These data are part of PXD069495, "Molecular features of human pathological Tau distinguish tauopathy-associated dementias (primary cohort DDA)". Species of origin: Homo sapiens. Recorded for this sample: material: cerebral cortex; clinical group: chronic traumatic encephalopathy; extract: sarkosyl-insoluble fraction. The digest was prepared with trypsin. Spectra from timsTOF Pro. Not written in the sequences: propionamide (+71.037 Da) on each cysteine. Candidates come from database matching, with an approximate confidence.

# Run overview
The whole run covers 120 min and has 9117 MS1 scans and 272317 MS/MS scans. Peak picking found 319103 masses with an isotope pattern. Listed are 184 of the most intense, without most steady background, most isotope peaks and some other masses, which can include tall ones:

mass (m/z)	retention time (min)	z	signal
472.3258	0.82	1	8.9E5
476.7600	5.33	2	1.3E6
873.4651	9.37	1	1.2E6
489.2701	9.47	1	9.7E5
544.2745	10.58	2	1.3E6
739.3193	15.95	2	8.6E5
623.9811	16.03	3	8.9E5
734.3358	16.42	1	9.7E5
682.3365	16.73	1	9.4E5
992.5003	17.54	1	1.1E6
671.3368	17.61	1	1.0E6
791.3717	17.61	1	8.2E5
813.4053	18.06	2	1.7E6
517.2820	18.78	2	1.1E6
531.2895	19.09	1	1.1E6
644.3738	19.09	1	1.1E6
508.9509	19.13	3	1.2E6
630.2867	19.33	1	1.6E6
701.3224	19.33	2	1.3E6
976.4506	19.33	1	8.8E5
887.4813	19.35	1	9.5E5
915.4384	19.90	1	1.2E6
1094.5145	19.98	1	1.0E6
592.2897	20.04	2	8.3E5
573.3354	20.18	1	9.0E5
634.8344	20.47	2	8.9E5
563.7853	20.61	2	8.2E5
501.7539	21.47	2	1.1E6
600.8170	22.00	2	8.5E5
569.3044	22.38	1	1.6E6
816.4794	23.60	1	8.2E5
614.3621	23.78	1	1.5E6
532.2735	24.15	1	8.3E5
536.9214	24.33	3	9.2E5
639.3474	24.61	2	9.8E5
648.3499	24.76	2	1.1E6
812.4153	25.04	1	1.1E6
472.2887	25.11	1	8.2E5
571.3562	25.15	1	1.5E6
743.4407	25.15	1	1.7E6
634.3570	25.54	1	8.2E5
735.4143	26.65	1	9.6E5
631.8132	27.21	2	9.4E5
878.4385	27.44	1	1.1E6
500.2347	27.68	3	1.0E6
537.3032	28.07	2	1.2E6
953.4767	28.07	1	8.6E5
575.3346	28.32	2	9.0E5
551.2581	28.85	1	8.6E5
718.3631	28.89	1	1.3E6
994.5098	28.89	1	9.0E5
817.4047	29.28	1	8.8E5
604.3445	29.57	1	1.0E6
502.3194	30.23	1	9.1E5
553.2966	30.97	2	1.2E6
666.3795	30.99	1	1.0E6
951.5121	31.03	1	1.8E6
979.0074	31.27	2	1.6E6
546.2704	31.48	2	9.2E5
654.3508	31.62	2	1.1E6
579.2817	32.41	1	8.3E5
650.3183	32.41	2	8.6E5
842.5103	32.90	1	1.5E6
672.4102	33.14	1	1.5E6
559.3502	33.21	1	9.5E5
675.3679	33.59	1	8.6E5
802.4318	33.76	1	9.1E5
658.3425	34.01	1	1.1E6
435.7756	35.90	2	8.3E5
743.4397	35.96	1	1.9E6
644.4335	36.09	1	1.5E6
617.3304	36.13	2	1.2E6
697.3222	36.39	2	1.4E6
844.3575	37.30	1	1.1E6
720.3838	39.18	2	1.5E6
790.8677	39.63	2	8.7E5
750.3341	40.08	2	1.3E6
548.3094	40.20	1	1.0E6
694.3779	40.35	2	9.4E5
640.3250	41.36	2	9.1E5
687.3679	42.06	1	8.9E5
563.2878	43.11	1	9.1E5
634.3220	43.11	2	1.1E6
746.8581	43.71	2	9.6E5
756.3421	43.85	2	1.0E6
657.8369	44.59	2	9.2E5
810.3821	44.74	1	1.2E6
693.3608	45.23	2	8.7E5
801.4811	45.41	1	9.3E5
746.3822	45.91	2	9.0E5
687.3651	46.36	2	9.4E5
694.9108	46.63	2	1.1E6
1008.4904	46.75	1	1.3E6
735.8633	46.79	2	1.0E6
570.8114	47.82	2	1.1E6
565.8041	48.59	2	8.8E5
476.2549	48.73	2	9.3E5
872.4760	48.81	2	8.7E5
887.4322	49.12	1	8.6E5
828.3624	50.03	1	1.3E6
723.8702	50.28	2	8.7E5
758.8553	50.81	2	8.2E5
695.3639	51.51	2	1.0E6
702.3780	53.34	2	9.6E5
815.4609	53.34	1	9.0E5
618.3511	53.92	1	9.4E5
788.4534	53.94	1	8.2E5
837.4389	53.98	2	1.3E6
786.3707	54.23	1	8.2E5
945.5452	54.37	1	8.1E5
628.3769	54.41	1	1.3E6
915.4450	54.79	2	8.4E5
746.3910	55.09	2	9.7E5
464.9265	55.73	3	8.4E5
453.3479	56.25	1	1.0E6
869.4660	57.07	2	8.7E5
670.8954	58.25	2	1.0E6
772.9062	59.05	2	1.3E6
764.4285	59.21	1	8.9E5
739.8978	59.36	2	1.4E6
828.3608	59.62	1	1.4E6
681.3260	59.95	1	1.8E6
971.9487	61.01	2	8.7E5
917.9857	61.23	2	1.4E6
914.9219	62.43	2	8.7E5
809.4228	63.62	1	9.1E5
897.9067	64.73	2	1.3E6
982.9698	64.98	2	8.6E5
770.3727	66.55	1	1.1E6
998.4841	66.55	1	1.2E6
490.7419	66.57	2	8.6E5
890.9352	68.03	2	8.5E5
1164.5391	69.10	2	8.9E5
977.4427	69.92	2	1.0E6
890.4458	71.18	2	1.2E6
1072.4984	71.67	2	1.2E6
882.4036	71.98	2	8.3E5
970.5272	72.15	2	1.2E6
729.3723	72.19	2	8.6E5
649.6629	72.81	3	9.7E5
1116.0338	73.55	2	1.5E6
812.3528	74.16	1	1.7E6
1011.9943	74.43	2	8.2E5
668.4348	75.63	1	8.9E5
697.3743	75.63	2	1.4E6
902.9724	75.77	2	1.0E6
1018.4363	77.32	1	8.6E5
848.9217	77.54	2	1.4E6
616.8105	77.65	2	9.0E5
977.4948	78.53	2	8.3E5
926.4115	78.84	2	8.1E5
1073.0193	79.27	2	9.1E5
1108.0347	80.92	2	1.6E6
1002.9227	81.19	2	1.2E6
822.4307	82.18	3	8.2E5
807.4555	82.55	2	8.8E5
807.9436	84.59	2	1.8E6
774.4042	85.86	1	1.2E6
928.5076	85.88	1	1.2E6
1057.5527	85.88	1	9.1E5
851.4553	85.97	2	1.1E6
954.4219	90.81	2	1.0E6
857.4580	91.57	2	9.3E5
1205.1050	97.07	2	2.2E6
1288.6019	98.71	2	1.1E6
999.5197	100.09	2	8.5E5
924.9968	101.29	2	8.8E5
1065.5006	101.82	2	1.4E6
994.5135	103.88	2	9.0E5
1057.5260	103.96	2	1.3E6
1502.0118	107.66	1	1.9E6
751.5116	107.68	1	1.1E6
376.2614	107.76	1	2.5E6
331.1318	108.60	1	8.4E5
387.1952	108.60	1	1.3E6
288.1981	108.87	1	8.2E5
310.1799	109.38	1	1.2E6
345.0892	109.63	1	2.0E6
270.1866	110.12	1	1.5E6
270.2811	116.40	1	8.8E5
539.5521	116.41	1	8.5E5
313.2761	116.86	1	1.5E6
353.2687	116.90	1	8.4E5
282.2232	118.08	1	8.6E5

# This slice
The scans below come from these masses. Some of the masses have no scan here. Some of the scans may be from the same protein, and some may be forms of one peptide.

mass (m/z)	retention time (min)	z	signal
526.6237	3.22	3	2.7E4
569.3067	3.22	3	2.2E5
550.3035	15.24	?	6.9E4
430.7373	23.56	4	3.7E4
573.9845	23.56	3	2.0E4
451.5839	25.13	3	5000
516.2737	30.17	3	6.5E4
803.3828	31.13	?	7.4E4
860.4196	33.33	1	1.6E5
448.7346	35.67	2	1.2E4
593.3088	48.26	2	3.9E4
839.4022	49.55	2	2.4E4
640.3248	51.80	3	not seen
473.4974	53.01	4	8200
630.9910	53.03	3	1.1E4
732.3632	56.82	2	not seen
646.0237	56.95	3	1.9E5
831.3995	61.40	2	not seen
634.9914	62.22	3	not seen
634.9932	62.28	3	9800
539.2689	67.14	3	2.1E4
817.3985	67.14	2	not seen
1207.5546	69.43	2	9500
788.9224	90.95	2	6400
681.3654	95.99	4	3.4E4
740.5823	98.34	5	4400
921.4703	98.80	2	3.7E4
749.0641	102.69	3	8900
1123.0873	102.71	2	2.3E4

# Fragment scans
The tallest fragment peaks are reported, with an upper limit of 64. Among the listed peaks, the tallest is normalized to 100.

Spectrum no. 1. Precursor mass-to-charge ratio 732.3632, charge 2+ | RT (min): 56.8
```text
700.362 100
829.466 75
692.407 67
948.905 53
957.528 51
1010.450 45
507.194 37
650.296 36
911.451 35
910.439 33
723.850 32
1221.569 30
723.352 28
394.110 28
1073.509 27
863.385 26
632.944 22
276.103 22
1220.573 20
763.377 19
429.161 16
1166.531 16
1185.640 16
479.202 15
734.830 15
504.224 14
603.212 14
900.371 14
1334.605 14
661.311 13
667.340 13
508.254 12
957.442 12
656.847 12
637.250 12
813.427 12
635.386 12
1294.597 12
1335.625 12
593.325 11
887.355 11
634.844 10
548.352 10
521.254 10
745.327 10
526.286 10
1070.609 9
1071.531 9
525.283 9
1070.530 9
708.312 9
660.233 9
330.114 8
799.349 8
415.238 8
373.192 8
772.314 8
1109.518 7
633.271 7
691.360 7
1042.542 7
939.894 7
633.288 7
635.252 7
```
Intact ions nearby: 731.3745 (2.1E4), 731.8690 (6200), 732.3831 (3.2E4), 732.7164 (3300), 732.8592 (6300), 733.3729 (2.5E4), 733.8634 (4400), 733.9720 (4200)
Interpretation: M(ox)MDLQHGSLFLR
Estimated probability: 0.75
Alternatives: MM(ox)DLQHGSLFLR, 0.25
Source protein: L-lactate dehydrogenase A chain (LDHA, P00338)
Annotated peaks (best match): b3-CH4SO = 330.114 | b3 = 394.110 | y7++ = 415.238 | a4 = 479.202 | b4 = 507.194 | y4 = 548.352 | y10++ = 593.325 | b5 = 635.252 | y5 = 635.386 | y6 = 692.407 | p-CH4SO++ = 700.362 | b6-CH4SO = 708.312 | p-H2O++ = 723.352 | p-NH3++ = 723.850 | b6 = 772.314 | y7 = 829.466 | y8 = 957.528 | y9 = 1070.609 | y10 = 1185.640

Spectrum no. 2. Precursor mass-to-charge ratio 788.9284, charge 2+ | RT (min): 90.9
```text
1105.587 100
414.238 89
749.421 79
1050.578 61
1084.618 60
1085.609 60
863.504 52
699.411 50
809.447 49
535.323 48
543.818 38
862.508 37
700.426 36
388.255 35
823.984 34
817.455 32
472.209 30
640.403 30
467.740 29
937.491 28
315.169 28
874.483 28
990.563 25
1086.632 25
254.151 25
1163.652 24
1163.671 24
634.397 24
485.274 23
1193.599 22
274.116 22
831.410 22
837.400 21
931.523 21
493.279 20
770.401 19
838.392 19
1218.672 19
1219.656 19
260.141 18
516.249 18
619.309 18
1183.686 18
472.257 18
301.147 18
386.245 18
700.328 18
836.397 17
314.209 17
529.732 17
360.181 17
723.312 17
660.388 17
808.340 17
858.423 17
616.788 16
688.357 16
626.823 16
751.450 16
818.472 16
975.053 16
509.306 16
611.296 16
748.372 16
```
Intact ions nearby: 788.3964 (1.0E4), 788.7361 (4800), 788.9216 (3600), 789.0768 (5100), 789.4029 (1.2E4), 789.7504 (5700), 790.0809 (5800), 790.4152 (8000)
Interpretation: ALCIDQLDVFLQK
Estimated probability: 0.99
Alternatives: none
Source protein: RNA-binding protein 26 (RBM26, Q5T8P6)
Annotated peaks: y3 = 388.255 | b4 = 472.257 | int LCID = 516.249 | y4 = 535.323 | y5 = 634.397 | y11-NH3++ = 688.357 | y6 = 749.421 | y7 = 862.508 | y8 = 990.563 | y9 = 1105.587 | y10 = 1218.672

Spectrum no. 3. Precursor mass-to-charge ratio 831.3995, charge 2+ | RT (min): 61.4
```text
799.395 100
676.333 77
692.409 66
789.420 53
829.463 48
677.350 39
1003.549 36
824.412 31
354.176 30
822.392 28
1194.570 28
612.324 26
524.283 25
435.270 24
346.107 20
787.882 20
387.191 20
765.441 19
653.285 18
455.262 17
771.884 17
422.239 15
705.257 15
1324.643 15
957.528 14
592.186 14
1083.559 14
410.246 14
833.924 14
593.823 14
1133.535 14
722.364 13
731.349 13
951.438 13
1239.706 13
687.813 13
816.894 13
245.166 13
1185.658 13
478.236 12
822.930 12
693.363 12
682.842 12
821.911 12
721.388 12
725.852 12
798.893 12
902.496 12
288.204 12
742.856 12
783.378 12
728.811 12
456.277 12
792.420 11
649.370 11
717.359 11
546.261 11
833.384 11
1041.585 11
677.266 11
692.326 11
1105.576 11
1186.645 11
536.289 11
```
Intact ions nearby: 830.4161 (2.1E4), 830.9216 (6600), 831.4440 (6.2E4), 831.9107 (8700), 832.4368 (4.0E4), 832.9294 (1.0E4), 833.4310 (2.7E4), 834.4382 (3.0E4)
Interpretation: (fo)-GEMMDLQHGSLFLR
Estimated probability: 0.75
Alternatives: none
Source protein: L-lactate dehydrogenase A chain (LDHA, P00338), if the peptide is right
Annotated peaks: y2 = 288.204 | b3 = 346.107 | y3 = 435.270 | b5 = 592.186 | a6 = 677.266 | y6 = 692.409 | b6 = 705.257 | p-H2O++ = 822.392 | y7 = 829.463 | y8 = 957.528 | y10 = 1185.658

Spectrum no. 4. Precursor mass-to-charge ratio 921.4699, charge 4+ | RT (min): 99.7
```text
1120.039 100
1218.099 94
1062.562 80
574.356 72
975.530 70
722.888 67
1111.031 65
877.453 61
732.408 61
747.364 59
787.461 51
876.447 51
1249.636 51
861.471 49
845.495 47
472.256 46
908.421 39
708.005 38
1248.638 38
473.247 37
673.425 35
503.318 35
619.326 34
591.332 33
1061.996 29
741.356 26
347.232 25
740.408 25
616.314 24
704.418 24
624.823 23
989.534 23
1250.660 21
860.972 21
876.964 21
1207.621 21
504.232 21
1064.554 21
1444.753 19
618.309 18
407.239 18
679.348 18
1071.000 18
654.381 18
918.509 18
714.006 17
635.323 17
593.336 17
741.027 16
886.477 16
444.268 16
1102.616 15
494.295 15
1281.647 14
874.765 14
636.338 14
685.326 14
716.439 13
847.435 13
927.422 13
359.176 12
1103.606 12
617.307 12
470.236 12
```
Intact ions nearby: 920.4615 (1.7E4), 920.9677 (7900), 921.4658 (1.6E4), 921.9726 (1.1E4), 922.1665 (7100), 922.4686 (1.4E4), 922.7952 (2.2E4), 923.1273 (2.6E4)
Interpretation: LGVHPLSCHGWVLGEHGDSSVPVWSGMNVAGVSLK
Estimated probability: 0.90
Alternatives: none
Source protein: L-lactate dehydrogenase A chain (LDHA, P00338)
Annotated peaks: y3 = 347.232 | b4 = 407.239 | int PVWS = 470.236 | y5 = 503.318 | y6 = 574.356 | y12-NH3++ = 616.314 | y12++ = 624.823 | y7 = 673.425 | b12++ = 679.348 | b7 = 704.418 | b20+++ = 714.006 | y14++ = 722.888 | y8 = 787.461 | y9 = 918.509 | y10 = 975.530 | y11 = 1062.562 | b21-H2O++ = 1111.031 | b21++ = 1120.039 | b23++ = 1218.099 | y12 = 1248.638 | y12 iso1 = 1249.636 | y14 = 1444.753

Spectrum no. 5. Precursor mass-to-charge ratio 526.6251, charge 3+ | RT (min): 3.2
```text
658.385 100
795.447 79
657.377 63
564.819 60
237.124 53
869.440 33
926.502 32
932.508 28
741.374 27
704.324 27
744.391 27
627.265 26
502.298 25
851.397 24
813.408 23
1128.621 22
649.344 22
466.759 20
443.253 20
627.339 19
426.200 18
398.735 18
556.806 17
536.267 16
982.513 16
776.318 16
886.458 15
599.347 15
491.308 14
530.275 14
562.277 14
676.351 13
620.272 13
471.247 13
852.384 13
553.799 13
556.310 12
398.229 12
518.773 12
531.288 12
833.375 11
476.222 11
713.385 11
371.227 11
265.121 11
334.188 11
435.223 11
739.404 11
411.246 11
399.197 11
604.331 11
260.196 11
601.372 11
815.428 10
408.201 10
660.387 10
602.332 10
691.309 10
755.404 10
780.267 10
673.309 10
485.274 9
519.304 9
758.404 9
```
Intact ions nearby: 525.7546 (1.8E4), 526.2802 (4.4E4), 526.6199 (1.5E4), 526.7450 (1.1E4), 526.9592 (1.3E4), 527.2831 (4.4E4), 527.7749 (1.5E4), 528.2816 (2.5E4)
Interpretation: TYGKPVHHGVNQLK
Estimated probability: 0.99
Alternatives: none
Source protein: Large ribosomal subunit protein eL15 (RPL15, P61313)
Annotated peaks: a2 = 237.124 | y2 = 260.196 | b2 = 265.121 | int PVH = 334.188 | y3-NH3 = 371.227 | y7++ = 398.229 | int GVNQ = 399.197 | int HGVN = 408.201 | y8++ = 466.759 | int PVHH = 471.247 | y4-NH3 = 485.274 | y4 = 502.298 | b10-NH3++ = 530.275 | y10-NH3++ = 556.310 | y10++ = 564.819 | y5 = 601.372 | int PVHHGV = 627.339 | y12++ = 657.377 | y6 = 658.385 | y7 = 795.447 | y8 = 932.508 | y10 = 1128.621

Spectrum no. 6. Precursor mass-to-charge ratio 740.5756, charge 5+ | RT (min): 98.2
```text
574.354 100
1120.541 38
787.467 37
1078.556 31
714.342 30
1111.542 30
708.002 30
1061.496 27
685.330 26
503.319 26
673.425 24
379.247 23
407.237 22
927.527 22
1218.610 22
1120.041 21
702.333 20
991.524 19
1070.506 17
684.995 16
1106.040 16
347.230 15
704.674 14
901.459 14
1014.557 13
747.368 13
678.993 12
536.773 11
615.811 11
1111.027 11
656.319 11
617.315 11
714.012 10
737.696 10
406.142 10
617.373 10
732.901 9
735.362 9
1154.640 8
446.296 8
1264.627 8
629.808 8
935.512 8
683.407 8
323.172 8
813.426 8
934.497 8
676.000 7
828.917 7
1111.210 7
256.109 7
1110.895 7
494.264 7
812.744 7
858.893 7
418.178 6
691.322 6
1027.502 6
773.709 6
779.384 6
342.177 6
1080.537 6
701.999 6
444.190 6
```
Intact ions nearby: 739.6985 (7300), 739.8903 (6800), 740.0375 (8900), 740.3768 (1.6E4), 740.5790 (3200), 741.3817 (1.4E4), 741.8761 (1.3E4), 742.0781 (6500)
Relative to scan 4, the neutral mass is about 15.99 Da heavier. The peaks in common include scan 4's b4, b20+++, b21++, y3, y5, y6, y7 and y8. Shifted by that mass: scan 4's y9 to 934.497, y10 to 991.524, y11 to 1078.556, y12 to 1264.627.
Interpretation: LGVHPLSCHGWVLGEHGDSSVPVWSGM(ox)NVAGVSLK
Estimated probability: 0.99
Alternatives: none
Source protein: L-lactate dehydrogenase A chain (LDHA, P00338)
Annotated peaks: int NVAG = 342.177 | y3 = 347.230 | a4 = 379.247 | b4 = 407.237 | int GM(ox)NV = 418.178 | y4 = 446.296 | y5 = 503.319 | b10++ = 536.773 | y6 = 574.354 | b6 = 617.373 | b11++ = 629.808 | y7 = 673.425 | b19+++ = 684.995 | b19+++ iso1 = 685.330 | b20+++ = 714.012 | b22+++ = 779.384 | y8 = 787.467 | b15++ = 828.917 | y10-CH4SO = 927.527 | y9 = 934.497 | y10 = 991.524 | y11-CH4SO = 1014.557 | b20-H2O++ = 1061.496 | b20++ = 1070.506 | y11 = 1078.556 | y22-H2O++ = 1106.040 | b21-H2O++ = 1111.027 | b21++ = 1120.041 | b21++ iso1 = 1120.541 | y12 = 1264.627

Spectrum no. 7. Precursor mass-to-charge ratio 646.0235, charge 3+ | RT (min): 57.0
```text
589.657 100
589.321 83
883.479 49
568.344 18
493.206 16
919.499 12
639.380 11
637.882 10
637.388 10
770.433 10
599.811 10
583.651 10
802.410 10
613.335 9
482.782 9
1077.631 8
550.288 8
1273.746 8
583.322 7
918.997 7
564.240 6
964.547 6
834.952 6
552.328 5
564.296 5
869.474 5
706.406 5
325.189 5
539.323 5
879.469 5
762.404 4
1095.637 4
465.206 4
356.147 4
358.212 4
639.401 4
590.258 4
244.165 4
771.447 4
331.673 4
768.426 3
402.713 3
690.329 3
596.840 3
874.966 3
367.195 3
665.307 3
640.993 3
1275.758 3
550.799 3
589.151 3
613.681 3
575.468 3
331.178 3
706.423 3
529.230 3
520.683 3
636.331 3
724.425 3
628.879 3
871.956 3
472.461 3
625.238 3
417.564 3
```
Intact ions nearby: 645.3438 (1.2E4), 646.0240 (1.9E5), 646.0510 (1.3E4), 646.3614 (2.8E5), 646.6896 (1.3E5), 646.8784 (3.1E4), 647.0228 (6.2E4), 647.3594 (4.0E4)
Interpretation: unknown

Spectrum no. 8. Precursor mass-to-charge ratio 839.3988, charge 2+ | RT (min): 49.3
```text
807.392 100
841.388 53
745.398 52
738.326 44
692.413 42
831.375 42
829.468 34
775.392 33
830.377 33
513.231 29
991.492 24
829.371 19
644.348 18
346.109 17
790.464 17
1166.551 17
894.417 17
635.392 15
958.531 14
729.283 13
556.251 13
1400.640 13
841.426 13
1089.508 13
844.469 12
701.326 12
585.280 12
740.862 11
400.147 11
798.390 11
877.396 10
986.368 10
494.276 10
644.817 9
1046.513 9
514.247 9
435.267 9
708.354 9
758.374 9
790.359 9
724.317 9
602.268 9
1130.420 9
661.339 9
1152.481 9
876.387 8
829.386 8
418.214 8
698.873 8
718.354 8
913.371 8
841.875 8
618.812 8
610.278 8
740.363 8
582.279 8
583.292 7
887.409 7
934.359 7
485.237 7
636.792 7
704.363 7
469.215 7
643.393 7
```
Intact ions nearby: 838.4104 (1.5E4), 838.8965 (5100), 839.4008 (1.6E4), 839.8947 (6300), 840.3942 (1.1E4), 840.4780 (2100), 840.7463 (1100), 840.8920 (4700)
Interpretation: (fo)-GEMM(ox)DLQHGSLFLR
Estimated probability: 0.35
Alternatives: none
Source protein: L-lactate dehydrogenase A chain (LDHA, P00338), if the peptide is right
Annotated peaks: b3 = 346.109 | y3 = 435.267 | y5 = 635.392 | y6 = 692.413 | p-CH4SO++ = 807.392 | y7 = 829.468 | p-H2O++ = 830.377 | b8 = 986.368 | b10 = 1130.420

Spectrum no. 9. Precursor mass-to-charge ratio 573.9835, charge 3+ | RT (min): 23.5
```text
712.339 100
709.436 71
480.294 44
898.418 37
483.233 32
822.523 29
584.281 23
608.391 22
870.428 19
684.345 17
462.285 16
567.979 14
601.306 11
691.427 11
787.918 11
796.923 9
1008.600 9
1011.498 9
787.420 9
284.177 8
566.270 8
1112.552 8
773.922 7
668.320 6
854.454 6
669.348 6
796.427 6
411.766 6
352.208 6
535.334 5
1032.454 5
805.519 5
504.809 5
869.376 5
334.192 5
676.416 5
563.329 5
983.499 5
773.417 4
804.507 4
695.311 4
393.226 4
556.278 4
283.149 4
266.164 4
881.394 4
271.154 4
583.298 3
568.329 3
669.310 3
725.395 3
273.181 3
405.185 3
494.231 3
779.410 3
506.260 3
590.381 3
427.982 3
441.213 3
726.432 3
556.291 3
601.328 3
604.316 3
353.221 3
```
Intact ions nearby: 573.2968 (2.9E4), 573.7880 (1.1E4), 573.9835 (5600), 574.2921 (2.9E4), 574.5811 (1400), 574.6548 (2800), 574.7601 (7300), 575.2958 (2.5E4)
Interpretation: RNPDTQWITKPVHK
Estimated probability: 0.99
Alternatives: none
Source protein: Large ribosomal subunit protein eL15 (RPL15, P61313)
Annotated peaks: y2-H2O = 266.164 | b2 = 271.154 | y2 = 284.177 | y7++ = 411.766 | y4-H2O = 462.285 | y4 = 480.294 | b4 = 483.233 | y8++ = 504.809 | b8++ = 506.260 | b5-H2O = 566.270 | p-H2O+++ = 567.979 | b5 = 584.281 | y5 = 608.391 | b11++ = 669.348 | a6 = 684.345 | y6-H2O = 691.427 | b6-NH3 = 695.311 | y6 = 709.436 | b6 = 712.339 | y12++ = 725.395 | y13-H2O++ = 773.417 | y13-H2O++ iso1 = 773.922 | b13++ = 787.420 | b13++ iso1 = 787.918 | y7-H2O = 804.507 | y7 = 822.523 | a7 = 870.428 | b7-NH3 = 881.394 | b7 = 898.418 | y8 = 1008.600 | b8 = 1011.498 | b9 = 1112.552

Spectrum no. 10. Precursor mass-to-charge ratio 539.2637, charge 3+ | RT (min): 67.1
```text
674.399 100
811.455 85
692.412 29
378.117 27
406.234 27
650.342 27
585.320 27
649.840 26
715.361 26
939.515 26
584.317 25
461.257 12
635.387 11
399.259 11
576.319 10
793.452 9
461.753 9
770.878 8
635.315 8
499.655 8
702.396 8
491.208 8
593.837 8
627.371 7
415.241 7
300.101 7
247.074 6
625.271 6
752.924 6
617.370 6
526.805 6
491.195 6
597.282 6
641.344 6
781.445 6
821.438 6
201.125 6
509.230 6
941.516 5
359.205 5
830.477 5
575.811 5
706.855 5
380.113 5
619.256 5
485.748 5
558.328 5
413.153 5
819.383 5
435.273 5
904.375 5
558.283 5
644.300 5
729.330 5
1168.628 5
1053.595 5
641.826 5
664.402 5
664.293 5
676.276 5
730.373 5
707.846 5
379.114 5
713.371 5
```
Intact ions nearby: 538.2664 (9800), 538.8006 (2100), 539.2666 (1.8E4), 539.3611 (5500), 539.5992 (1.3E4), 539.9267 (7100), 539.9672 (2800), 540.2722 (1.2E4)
Interpretation: no peptide assigned

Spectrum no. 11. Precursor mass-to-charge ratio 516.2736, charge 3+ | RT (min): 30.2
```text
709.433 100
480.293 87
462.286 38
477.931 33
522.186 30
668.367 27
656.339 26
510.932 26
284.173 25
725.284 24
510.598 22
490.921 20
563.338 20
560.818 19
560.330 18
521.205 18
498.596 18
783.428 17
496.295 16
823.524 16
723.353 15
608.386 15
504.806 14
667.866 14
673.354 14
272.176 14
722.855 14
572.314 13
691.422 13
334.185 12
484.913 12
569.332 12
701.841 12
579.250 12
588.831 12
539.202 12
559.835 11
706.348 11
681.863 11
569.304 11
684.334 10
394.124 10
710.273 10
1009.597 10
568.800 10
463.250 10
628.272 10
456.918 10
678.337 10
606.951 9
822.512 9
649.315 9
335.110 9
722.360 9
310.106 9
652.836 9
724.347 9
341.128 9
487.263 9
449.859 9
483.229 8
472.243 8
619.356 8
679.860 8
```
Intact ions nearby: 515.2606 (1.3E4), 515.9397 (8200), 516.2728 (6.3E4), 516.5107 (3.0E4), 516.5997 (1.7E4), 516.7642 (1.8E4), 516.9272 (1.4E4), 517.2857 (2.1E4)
Compared with scan 9, this peptide measures about 173.13 Da lighter. Shared peaks include scan 9's y2, y4, y5, y6, y7 and y8++. Shifted by that mass: scan 9's b4 to 310.106 (b3 here), b6 to 539.202 (b5 here), b7 to 725.284 (b6 here).
Interpretation: N(-nh3)PDTQWITKPVHK
Estimated probability: 0.70
Alternatives: none
Source protein: Large ribosomal subunit protein eL15 (RPL15, P61313), if the peptide is right
Annotated peaks: y2 = 284.173 | b3 = 310.106 | int PVH = 334.185 | b4-NH3 = 394.124 | y4 = 480.293 | y8-NH3++ = 496.295 | y8++ = 504.806 | p-NH3+++ = 510.598 | p-NH3+++ iso1 = 510.932 | b5-H2O = 521.205 | b5-NH3 = 522.186 | b5 = 539.202 | y9-H2O++ = 559.835 | y9-NH3++ = 560.330 | y5 = 608.386 | y10++ = 619.356 | int PDTQW = 628.272 | y11-H2O++ = 667.866 | y11-NH3++ = 668.367 | y6-H2O = 691.422 | y6 = 709.433 | b6 = 725.284 | y7 = 822.512

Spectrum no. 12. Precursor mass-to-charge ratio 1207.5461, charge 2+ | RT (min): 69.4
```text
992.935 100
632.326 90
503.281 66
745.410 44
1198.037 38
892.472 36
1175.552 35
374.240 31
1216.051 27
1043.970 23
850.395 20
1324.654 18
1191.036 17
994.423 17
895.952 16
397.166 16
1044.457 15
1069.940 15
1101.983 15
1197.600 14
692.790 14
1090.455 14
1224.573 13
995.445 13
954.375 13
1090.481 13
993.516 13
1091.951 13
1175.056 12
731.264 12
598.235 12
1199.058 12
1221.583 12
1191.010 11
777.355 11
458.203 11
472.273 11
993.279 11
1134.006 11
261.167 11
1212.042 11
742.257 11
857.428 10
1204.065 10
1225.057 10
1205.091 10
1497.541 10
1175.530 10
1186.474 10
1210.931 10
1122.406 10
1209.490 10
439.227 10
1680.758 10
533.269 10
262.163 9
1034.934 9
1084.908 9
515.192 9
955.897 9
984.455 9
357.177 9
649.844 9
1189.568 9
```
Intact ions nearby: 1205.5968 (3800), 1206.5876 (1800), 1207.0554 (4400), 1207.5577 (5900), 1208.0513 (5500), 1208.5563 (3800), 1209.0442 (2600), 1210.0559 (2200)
Interpretation: IVDTPCNEM(ox)NTDTFLEEINK picked at isotope +1
Estimated probability: 0.85
Alternatives: none
Source protein: Probable aminopeptidase NPEPL1 (NPEPL1, Q8NDH3)
Annotated peaks: int EIN = 357.177 | y3 = 374.240 | y4 = 503.281 | int PCNE = 515.192 | y5 = 632.326 | y6 = 745.410 | y7 = 892.472 | y16++ = 992.935 | y8 = 993.516 | y17-NH3++ = 1034.934 | b9 = 1090.455 | p-CH4SO++ = 1175.056 | p-CH4SO++ iso1 = 1175.552 | b10-H2O = 1186.474 | p-H2O++ = 1198.037

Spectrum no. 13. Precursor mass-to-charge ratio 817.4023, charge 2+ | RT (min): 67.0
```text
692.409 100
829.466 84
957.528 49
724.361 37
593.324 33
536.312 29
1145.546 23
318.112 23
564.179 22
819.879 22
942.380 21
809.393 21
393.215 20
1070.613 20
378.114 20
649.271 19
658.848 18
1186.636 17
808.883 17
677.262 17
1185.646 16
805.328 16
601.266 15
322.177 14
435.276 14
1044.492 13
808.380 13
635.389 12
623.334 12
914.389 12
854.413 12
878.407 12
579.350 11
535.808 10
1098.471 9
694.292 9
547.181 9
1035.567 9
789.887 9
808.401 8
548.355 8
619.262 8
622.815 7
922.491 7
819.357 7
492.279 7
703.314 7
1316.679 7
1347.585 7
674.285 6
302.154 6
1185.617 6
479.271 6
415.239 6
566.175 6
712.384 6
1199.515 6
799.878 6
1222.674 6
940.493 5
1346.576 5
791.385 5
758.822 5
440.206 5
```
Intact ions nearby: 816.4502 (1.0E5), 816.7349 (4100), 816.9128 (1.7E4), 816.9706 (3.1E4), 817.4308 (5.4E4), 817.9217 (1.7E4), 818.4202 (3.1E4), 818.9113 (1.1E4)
Interpretation: GEMMDLQHGSLFLR
Estimated probability: 0.99
Alternatives: none
Source protein: L-lactate dehydrogenase A chain (LDHA, P00338)
Annotated peaks: b3 = 318.112 | int MMD = 378.114 | y7++ = 415.239 | y3 = 435.276 | y8++ = 479.271 | y9++ = 535.808 | y4 = 548.355 | b5 = 564.179 | y10++ = 593.324 | y5 = 635.389 | a6 = 649.271 | y11++ = 658.848 | b6 = 677.262 | y6 = 692.409 | y12++ = 724.361 | b7 = 805.328 | p-H2O++ = 808.380 | p-NH3++ = 808.883 | y7 = 829.466 | a8 = 914.389 | y8-NH3 = 940.493 | b8 = 942.380 | y8 = 957.528 | y9 = 1070.613 | y10 = 1185.646 | b11 = 1199.515 | y11 = 1316.679 | b12 = 1346.576 | b12 iso1 = 1347.585

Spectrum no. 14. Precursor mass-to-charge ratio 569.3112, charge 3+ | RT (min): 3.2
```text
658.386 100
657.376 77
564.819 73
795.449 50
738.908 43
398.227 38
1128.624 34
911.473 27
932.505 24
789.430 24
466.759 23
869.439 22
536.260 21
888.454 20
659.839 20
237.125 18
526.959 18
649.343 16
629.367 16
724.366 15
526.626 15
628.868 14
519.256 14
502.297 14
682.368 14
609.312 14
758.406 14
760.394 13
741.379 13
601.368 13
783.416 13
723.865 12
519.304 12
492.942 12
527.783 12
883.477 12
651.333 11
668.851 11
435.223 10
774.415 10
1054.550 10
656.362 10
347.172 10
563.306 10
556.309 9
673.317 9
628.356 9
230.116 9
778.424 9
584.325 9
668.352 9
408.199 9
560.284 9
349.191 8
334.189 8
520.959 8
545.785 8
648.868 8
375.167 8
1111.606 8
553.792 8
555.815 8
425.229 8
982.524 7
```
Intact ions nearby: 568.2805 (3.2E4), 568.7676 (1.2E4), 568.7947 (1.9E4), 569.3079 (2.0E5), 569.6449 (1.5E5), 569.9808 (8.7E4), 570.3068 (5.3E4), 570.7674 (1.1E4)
Relative to scan 5, the neutral mass is about 128.06 Da heavier. Shared peaks include that scan's y6, y7, y7++, y8, y8++, y10, y10++ and y12++.
Interpretation: GATYGKPVHHGVNQLK
Estimated probability: 0.99
Alternatives: none
Source protein: Large ribosomal subunit protein eL15 (RPL15, P61313)
Annotated peaks: b3 = 230.116 | int PVH = 334.189 | b4-H2O = 375.167 | y7++ = 398.227 | int HGVN = 408.199 | y8++ = 466.759 | y13+++ = 492.942 | y4 = 502.297 | y14+++ = 526.626 | y14+++ iso1 = 526.959 | y10-NH3++ = 556.309 | b6-H2O = 560.284 | p-H2O+++ = 563.306 | y10++ = 564.819 | y5 = 601.368 | y11++ = 628.868 | y11++ iso1 = 629.367 | y12-NH3++ = 648.868 | y12++ = 657.376 | y6 = 658.386 | b13++ = 659.839 | b14++ = 723.865 | b14++ iso1 = 724.366 | y13++ = 738.908 | b8 = 774.415 | y7-NH3 = 778.424 | y14++ = 789.430 | y7 = 795.449 | a9 = 883.477 | b9 = 911.473 | y8 = 932.505 | y10-NH3 = 1111.606 | y10 = 1128.624

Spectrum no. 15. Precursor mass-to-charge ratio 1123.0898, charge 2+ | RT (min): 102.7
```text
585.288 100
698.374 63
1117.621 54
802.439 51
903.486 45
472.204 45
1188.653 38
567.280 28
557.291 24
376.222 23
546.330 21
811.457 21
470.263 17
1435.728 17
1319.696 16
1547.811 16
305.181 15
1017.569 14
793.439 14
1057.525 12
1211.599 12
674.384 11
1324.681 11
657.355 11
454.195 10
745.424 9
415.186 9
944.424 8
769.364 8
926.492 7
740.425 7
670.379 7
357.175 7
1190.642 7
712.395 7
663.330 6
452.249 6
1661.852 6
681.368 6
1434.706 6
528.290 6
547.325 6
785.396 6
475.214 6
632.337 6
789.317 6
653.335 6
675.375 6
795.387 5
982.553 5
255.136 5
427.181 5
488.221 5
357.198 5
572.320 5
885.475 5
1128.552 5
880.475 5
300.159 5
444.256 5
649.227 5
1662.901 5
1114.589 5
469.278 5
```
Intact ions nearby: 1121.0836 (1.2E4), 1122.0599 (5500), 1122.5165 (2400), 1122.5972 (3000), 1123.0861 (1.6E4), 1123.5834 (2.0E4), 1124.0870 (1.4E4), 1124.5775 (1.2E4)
Interpretation: DLGADIILDMATLTGAQGIATGK
Estimated probability: 0.99
Alternatives: none
Source protein: Probable aminopeptidase NPEPL1 (NPEPL1, Q8NDH3)
Annotated peaks: y3 = 305.181 | b4 = 357.175 | y4 = 376.222 | b5-H2O = 454.195 | b5 = 472.204 | y6 = 546.330 | a6 = 557.291 | b6-H2O = 567.280 | b6 = 585.288 | y7-NH3 = 657.355 | a7 = 670.379 | y7 = 674.384 | b7 = 698.374 | y8 = 745.424 | b8-H2O = 793.439 | y9 = 802.439 | b8 = 811.457 | y10-H2O = 885.475 | y10 = 903.486 | b9 = 926.492 | b10 = 1057.525 | p-NH3++ = 1114.589 | y12 = 1117.621 | b11 = 1128.552 | y13 = 1188.653 | b12-H2O = 1211.599 | y14 = 1319.696 | b13-H2O = 1324.681 | y15 = 1434.706 | y16 = 1547.811

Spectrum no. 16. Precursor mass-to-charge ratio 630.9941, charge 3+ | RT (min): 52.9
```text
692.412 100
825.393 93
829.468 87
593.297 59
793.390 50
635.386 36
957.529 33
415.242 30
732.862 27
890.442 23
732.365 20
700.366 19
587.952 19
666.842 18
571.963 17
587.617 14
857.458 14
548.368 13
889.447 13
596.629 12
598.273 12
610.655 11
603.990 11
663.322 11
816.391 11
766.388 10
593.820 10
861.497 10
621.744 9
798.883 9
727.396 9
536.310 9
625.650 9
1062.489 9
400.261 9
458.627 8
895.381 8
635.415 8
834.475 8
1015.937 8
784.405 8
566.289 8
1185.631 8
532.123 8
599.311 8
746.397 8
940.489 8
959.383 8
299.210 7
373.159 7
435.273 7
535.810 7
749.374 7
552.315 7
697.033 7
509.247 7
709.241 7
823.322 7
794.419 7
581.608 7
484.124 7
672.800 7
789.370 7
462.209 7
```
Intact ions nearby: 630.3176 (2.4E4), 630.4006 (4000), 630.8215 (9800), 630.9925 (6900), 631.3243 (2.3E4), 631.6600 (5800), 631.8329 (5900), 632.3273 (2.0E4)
Relative to scan 13, the neutral mass is about 257.17 Da heavier. The peaks in common include scan 13's y3, y5, y6, y7, y7++, y8, y9++ and y10. Shifted by that mass: scan 13's b7 to 1062.489 (b9 here).
Interpretation: LKGEMM(ox)DLQHGSLFLR
Estimated probability: 0.95
Alternatives: none
Source protein: L-lactate dehydrogenase A chain (LDHA, P00338)
Annotated peaks: b3 = 299.210 | y7++ = 415.242 | y3 = 435.273 | y9++ = 535.810 | y9++ iso1 = 536.310 | y15+++ = 593.297 | y5 = 635.386 | y11++ = 666.842 | y6 = 692.412 | y12-CH4SO++ = 700.366 | y12++ = 732.365 | y12++ iso1 = 732.862 | b14-H2O++ = 793.390 | y14-H2O++ = 816.391 | y14++ = 825.393 | y7 = 829.468 | y15++ = 889.447 | y8-NH3 = 940.489 | y8 = 957.529 | b9 = 1062.489 | y10 = 1185.631

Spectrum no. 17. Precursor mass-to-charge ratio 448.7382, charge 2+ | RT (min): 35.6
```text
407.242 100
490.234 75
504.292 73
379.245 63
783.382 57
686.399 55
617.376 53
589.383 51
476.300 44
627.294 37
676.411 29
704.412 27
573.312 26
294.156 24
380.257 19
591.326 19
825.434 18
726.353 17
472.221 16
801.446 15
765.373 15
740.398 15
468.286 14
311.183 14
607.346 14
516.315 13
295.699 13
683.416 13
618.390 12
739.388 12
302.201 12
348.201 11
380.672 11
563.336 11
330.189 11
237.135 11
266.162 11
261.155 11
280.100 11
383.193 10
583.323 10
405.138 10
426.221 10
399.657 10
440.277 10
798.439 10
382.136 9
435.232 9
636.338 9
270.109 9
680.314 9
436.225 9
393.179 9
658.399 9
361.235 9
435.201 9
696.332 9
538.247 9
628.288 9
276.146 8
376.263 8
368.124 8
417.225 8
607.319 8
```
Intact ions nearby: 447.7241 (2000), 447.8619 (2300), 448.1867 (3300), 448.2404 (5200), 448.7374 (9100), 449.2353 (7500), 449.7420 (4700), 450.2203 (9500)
Interpretation: LGVHPLSC
Estimated probability: 0.99
Alternatives: none
Source protein: L-lactate dehydrogenase A chain (LDHA, P00338)
Annotated peaks: int VH = 237.135 | y2 = 280.100 | int GVH = 294.156 | int HPL = 348.201 | a4 = 379.245 | y7-H2O++ = 383.193 | y3 = 393.179 | b4 = 407.242 | y4-H2O = 472.221 | a5 = 476.300 | y4 = 490.234 | b5 = 504.292 | a6 = 589.383 | b6 = 617.376 | y5 = 627.294 | a7 = 676.411 | b7-H2O = 686.399 | b7 = 704.412 | y6 = 726.353 | y7-H2O = 765.373 | y7 = 783.382

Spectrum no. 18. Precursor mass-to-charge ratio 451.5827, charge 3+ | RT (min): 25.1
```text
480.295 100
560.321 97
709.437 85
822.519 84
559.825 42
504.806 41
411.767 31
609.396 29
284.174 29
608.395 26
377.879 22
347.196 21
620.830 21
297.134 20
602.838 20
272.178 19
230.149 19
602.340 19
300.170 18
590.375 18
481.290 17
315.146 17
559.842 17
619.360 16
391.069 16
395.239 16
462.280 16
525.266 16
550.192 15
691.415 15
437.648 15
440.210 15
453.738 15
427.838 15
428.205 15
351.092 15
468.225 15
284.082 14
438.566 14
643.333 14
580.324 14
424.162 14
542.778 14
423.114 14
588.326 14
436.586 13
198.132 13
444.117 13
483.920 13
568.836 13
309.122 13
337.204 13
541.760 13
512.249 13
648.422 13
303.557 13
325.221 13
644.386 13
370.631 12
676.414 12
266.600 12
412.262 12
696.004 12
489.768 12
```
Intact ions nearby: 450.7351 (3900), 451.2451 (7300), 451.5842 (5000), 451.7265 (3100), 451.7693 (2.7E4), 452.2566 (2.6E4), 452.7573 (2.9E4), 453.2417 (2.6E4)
Against scan 9, this peptide measures about 367.20 Da lighter. Recurring here: that scan's y2, y4, y5, y6, y7, y7++ and y8++.
Interpretation: DTQWITKPVHK
Estimated probability: 0.99
Alternatives: none
Source protein: Large ribosomal subunit protein eL15 (RPL15, P61313)
Annotated peaks: int TK = 230.149 | int WI-CO = 272.178 | y2 = 284.174 | int WI = 300.170 | int QW = 315.146 | y7++ = 411.767 | y4 = 480.295 | y8++ = 504.806 | y9-H2O++ = 559.825 | y9-NH3++ = 560.321 | y9++ = 568.836 | y5 = 608.395 | y10++ = 619.360 | y6 = 709.437 | y7 = 822.519

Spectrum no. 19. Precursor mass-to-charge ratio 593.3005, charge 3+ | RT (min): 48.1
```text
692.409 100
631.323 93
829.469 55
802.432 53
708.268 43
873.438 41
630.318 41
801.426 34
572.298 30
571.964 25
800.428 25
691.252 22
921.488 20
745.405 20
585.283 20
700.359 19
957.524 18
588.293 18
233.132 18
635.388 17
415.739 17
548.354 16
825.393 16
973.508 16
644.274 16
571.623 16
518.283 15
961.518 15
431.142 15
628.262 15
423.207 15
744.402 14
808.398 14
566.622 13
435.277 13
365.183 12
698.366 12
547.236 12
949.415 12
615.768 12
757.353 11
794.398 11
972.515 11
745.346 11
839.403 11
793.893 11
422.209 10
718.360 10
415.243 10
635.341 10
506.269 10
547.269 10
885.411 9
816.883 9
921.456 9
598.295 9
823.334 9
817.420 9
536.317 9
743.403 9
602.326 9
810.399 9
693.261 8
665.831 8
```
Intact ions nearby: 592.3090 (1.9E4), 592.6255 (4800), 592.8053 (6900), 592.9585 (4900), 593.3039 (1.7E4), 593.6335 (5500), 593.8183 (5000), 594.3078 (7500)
Against scan 16, this peptide measures about 113.08 Da lighter. Recurring here: that scan's y3, y5, y6, y7, y7++, y8 and y14++. Moved by the same mass: that scan's b9 to 949.415 (b8 here).
Interpretation: KGEM(ox)MDLQHGSLFLR
Estimated probability: 0.60
Alternatives: KGEMM(ox)DLQHGSLFLR, 0.35
Source protein: L-lactate dehydrogenase A chain (LDHA, P00338)
Annotated peaks (best match): y7++ = 415.243 | y3 = 435.277 | y4 = 548.354 | p-CH4SO+++ = 571.964 | p-CH4SO+++ iso1 = 572.298 | b11++ = 615.768 | y5 = 635.388 | b6-CH4SO = 644.274 | b6-NH3 = 691.252 | y6 = 692.409 | b6 = 708.268 | b7-CH4SO = 757.353 | y14-NH3++ = 816.883 | y14++ = 825.393 | y7 = 829.469 | b8-CH4SO = 885.411 | b8 = 949.415 | y8 = 957.524

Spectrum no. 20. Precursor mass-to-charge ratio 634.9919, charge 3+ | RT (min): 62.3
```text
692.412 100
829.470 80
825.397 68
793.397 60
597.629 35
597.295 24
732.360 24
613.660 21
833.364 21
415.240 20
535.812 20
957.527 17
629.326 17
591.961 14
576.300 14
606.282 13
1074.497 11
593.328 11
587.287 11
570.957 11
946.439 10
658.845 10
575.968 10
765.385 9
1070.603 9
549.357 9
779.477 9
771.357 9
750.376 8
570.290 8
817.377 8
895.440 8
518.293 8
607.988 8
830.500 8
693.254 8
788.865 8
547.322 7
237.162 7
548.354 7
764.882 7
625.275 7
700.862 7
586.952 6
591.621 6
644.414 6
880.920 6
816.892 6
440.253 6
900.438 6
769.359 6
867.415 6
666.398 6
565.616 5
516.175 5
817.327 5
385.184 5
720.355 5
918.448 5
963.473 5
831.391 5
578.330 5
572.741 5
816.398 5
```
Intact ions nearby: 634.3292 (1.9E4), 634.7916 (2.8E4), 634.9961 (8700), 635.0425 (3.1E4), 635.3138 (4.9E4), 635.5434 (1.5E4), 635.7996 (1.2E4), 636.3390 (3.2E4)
Against scan 16, this peptide measures about 11.99 Da heavier. Shared peaks include that scan's y6, y7, y7++, y8 and y9++. Shifted by that mass: that scan's b9 to 1074.497.
Interpretation: (fo)-LKGEMMDLQHGSLFLR
Estimated probability: 0.65
Alternatives: none
Source protein: L-lactate dehydrogenase A chain (LDHA, P00338), if the peptide is right
Annotated peaks: y7++ = 415.240 | y9++ = 535.812 | y4 = 548.354 | b5 = 587.287 | y10++ = 593.328 | b10++ = 606.282 | y11++ = 658.845 | y6 = 692.412 | y7 = 829.470 | b7 = 833.364 | a8 = 918.448 | b8 = 946.439 | y8 = 957.527 | y9 = 1070.603 | b9 = 1074.497

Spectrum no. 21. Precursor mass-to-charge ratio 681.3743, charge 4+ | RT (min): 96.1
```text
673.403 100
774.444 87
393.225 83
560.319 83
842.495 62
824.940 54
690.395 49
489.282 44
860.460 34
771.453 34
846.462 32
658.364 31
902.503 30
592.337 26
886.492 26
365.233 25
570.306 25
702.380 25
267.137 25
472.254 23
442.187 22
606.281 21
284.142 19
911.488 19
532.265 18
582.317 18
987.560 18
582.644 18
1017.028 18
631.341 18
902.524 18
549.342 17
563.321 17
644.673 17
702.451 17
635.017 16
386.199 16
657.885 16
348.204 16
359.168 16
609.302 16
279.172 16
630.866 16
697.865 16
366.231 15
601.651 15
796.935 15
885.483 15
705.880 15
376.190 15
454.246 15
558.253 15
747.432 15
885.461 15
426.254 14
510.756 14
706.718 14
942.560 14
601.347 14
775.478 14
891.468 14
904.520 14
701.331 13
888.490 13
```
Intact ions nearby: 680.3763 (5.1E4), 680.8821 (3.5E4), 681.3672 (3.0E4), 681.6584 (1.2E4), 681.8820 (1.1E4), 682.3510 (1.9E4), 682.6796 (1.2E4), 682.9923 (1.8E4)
Interpretation: AALHPPALAVLSHTPDGATQTIAWVGK
Estimated probability: 0.99
Alternatives: none
Source protein: Probable aminopeptidase NPEPL1 (NPEPL1, Q8NDH3)
Annotated peaks: int LHP = 348.204 | b4 = 393.225 | y4-NH3 = 472.254 | y4 = 489.282 | int PPALAV = 549.342 | y5 = 560.319 | b13-H2O++ = 630.866 | b7 = 658.364 | y6 = 673.403 | b14++ = 690.395 | b8 = 771.453 | y7 = 774.444 | b17++ = 824.940 | b9 = 842.495 | b18++ = 860.460 | y8-NH3 = 885.483 | y17++ = 891.468 | y8 = 902.503 | b21-NH3++ = 1017.028

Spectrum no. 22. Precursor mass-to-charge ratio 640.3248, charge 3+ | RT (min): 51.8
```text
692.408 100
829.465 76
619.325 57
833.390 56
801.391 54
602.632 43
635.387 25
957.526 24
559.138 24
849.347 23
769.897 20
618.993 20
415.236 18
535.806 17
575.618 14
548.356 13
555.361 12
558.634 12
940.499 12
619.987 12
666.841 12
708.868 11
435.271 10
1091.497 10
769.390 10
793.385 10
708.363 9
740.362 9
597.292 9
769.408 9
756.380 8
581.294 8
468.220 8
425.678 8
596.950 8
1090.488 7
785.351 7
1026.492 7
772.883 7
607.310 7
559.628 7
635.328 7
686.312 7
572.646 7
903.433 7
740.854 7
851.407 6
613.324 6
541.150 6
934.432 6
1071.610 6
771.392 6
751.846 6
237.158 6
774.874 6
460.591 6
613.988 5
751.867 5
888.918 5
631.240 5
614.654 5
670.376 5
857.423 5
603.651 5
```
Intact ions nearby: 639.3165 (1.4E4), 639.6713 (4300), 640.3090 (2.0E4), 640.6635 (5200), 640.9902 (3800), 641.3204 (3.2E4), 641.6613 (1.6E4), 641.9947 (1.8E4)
Compared with scan 16, this peptide measures about 27.99 Da heavier. Recurring here: that scan's y3, y5, y6, y7, y7++, y8, y9++ and y11++. Moved by the same mass: scan 16's b9 to 1090.488.
Interpretation: (fo)-LKGEMM(ox)DLQHGSLFLR
Estimated probability: 0.80
Alternatives: LK(fo)GEMM(ox)DLQHGSLFLR, 0.05
Source protein: L-lactate dehydrogenase A chain (LDHA, P00338)
Annotated peaks (best match): y7++ = 415.236 | y3 = 435.271 | y9++ = 535.806 | y4 = 548.356 | p-CH4SO+++ = 618.993 | y5 = 635.387 | y11++ = 666.841 | b12++ = 686.312 | y6 = 692.408 | b7-CH4SO = 785.351 | y7 = 829.465 | b7 = 849.347 | y8-NH3 = 940.499 | y8 = 957.526 | b9-CH4SO = 1026.492 | b9 = 1090.488

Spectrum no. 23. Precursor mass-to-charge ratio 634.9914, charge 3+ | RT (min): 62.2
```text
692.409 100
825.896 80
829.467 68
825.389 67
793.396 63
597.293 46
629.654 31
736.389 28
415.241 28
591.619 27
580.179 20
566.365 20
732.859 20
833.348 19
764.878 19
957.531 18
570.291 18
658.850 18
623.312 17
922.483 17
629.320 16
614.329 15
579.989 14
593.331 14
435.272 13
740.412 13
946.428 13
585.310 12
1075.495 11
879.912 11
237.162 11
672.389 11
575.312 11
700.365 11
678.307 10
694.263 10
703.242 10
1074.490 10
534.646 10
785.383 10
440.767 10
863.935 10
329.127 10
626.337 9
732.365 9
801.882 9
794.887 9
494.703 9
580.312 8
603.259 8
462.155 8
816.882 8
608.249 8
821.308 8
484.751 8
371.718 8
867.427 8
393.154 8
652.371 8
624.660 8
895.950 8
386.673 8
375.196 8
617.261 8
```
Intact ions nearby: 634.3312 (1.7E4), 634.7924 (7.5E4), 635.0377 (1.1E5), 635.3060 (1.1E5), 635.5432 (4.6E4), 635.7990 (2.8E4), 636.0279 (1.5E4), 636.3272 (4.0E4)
Compared with scan 16, this peptide measures about 11.99 Da heavier. Shared peaks include that scan's y3, y6, y7, y7++ and y8. Moved by the same mass: that scan's b9 to 1074.490.
Interpretation: (fo)-LKGEMMDLQHGSLFLR
Estimated probability: 0.60
Alternatives: none
Source protein: L-lactate dehydrogenase A chain (LDHA, P00338), if the peptide is right
Annotated peaks: y7++ = 415.241 | y3 = 435.272 | y10++ = 593.331 | p-NH3+++ = 629.320 | p-NH3+++ iso1 = 629.654 | y11++ = 658.850 | b12++ = 678.307 | y6 = 692.409 | y7 = 829.467 | b7 = 833.348 | b8 = 946.428 | y8 = 957.531 | b9 = 1074.490 | b9 iso1 = 1075.495

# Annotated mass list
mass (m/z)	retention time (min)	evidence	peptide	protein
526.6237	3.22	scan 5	TYGKPVHHGVNQLK	RPL15
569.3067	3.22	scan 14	GATYGKPVHHGVNQLK	RPL15
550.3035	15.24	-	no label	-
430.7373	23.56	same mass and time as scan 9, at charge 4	RNPDTQWITKPVHK	RPL15
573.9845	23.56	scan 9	RNPDTQWITKPVHK	RPL15
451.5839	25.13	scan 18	DTQWITKPVHK	RPL15
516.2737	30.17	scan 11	N(-nh3)PDTQWITKPVHK (uncertain)	RPL15, if the peptide is right
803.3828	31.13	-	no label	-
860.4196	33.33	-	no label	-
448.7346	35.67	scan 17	LGVHPLSC	LDHA
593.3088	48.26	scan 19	KGEM(ox)MDLQHGSLFLR (site uncertain)	LDHA
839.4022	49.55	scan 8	(fo)-GEMM(ox)DLQHGSLFLR (only a guess)	LDHA, if the peptide is right
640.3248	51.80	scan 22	(fo)-LKGEMM(ox)DLQHGSLFLR (site uncertain)	LDHA
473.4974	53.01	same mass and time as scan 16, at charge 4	LKGEMM(ox)DLQHGSLFLR	LDHA
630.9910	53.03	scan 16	LKGEMM(ox)DLQHGSLFLR	LDHA
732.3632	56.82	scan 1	M(ox)MDLQHGSLFLR (site uncertain)	LDHA
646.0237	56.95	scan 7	no label	-
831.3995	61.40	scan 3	(fo)-GEMMDLQHGSLFLR (uncertain)	LDHA, if the peptide is right
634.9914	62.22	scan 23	(fo)-LKGEMMDLQHGSLFLR (uncertain)	LDHA, if the peptide is right
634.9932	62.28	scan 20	(fo)-LKGEMMDLQHGSLFLR (uncertain)	LDHA, if the peptide is right
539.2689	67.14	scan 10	no label	-
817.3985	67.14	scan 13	GEMMDLQHGSLFLR	LDHA
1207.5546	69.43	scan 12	IVDTPCNEM(ox)NTDTFLEEINK picked at isotope +1	NPEPL1
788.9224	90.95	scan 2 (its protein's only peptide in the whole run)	ALCIDQLDVFLQK	RBM26 (rests on one peptide)
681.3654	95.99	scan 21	AALHPPALAVLSHTPDGATQTIAWVGK	NPEPL1
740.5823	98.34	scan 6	LGVHPLSCHGWVLGEHGDSSVPVWSGM(ox)NVAGVSLK	LDHA
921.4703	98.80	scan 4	LGVHPLSCHGWVLGEHGDSSVPVWSGMNVAGVSLK	LDHA
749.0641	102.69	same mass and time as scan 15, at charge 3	DLGADIILDMATLTGAQGIATGK	NPEPL1
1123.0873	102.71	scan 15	DLGADIILDMATLTGAQGIATGK	NPEPL1

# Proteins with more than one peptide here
- Scans 1, 4, 6, 13, 16, 17, 19 and 22: 6 peptides of L-lactate dehydrogenase A chain (LDHA, P00338). These scans cover residues 58-73 and 178-212 of its 332 residues. Scans 3, 8, 20 and 23 may belong here too.
- Scans 5, 9, 14 and 18: 4 peptides of Large ribosomal subunit protein eL15 (RPL15, P61313). These scans cover residues 78-93 and 144-157 of its 204 residues. Scan 11 may belong here too.
- Scans 12, 15 and 21: 3 peptides of Probable aminopeptidase NPEPL1 (NPEPL1, Q8NDH3). These scans cover residues 184-203, 234-260 and 359-381 of its 523 residues.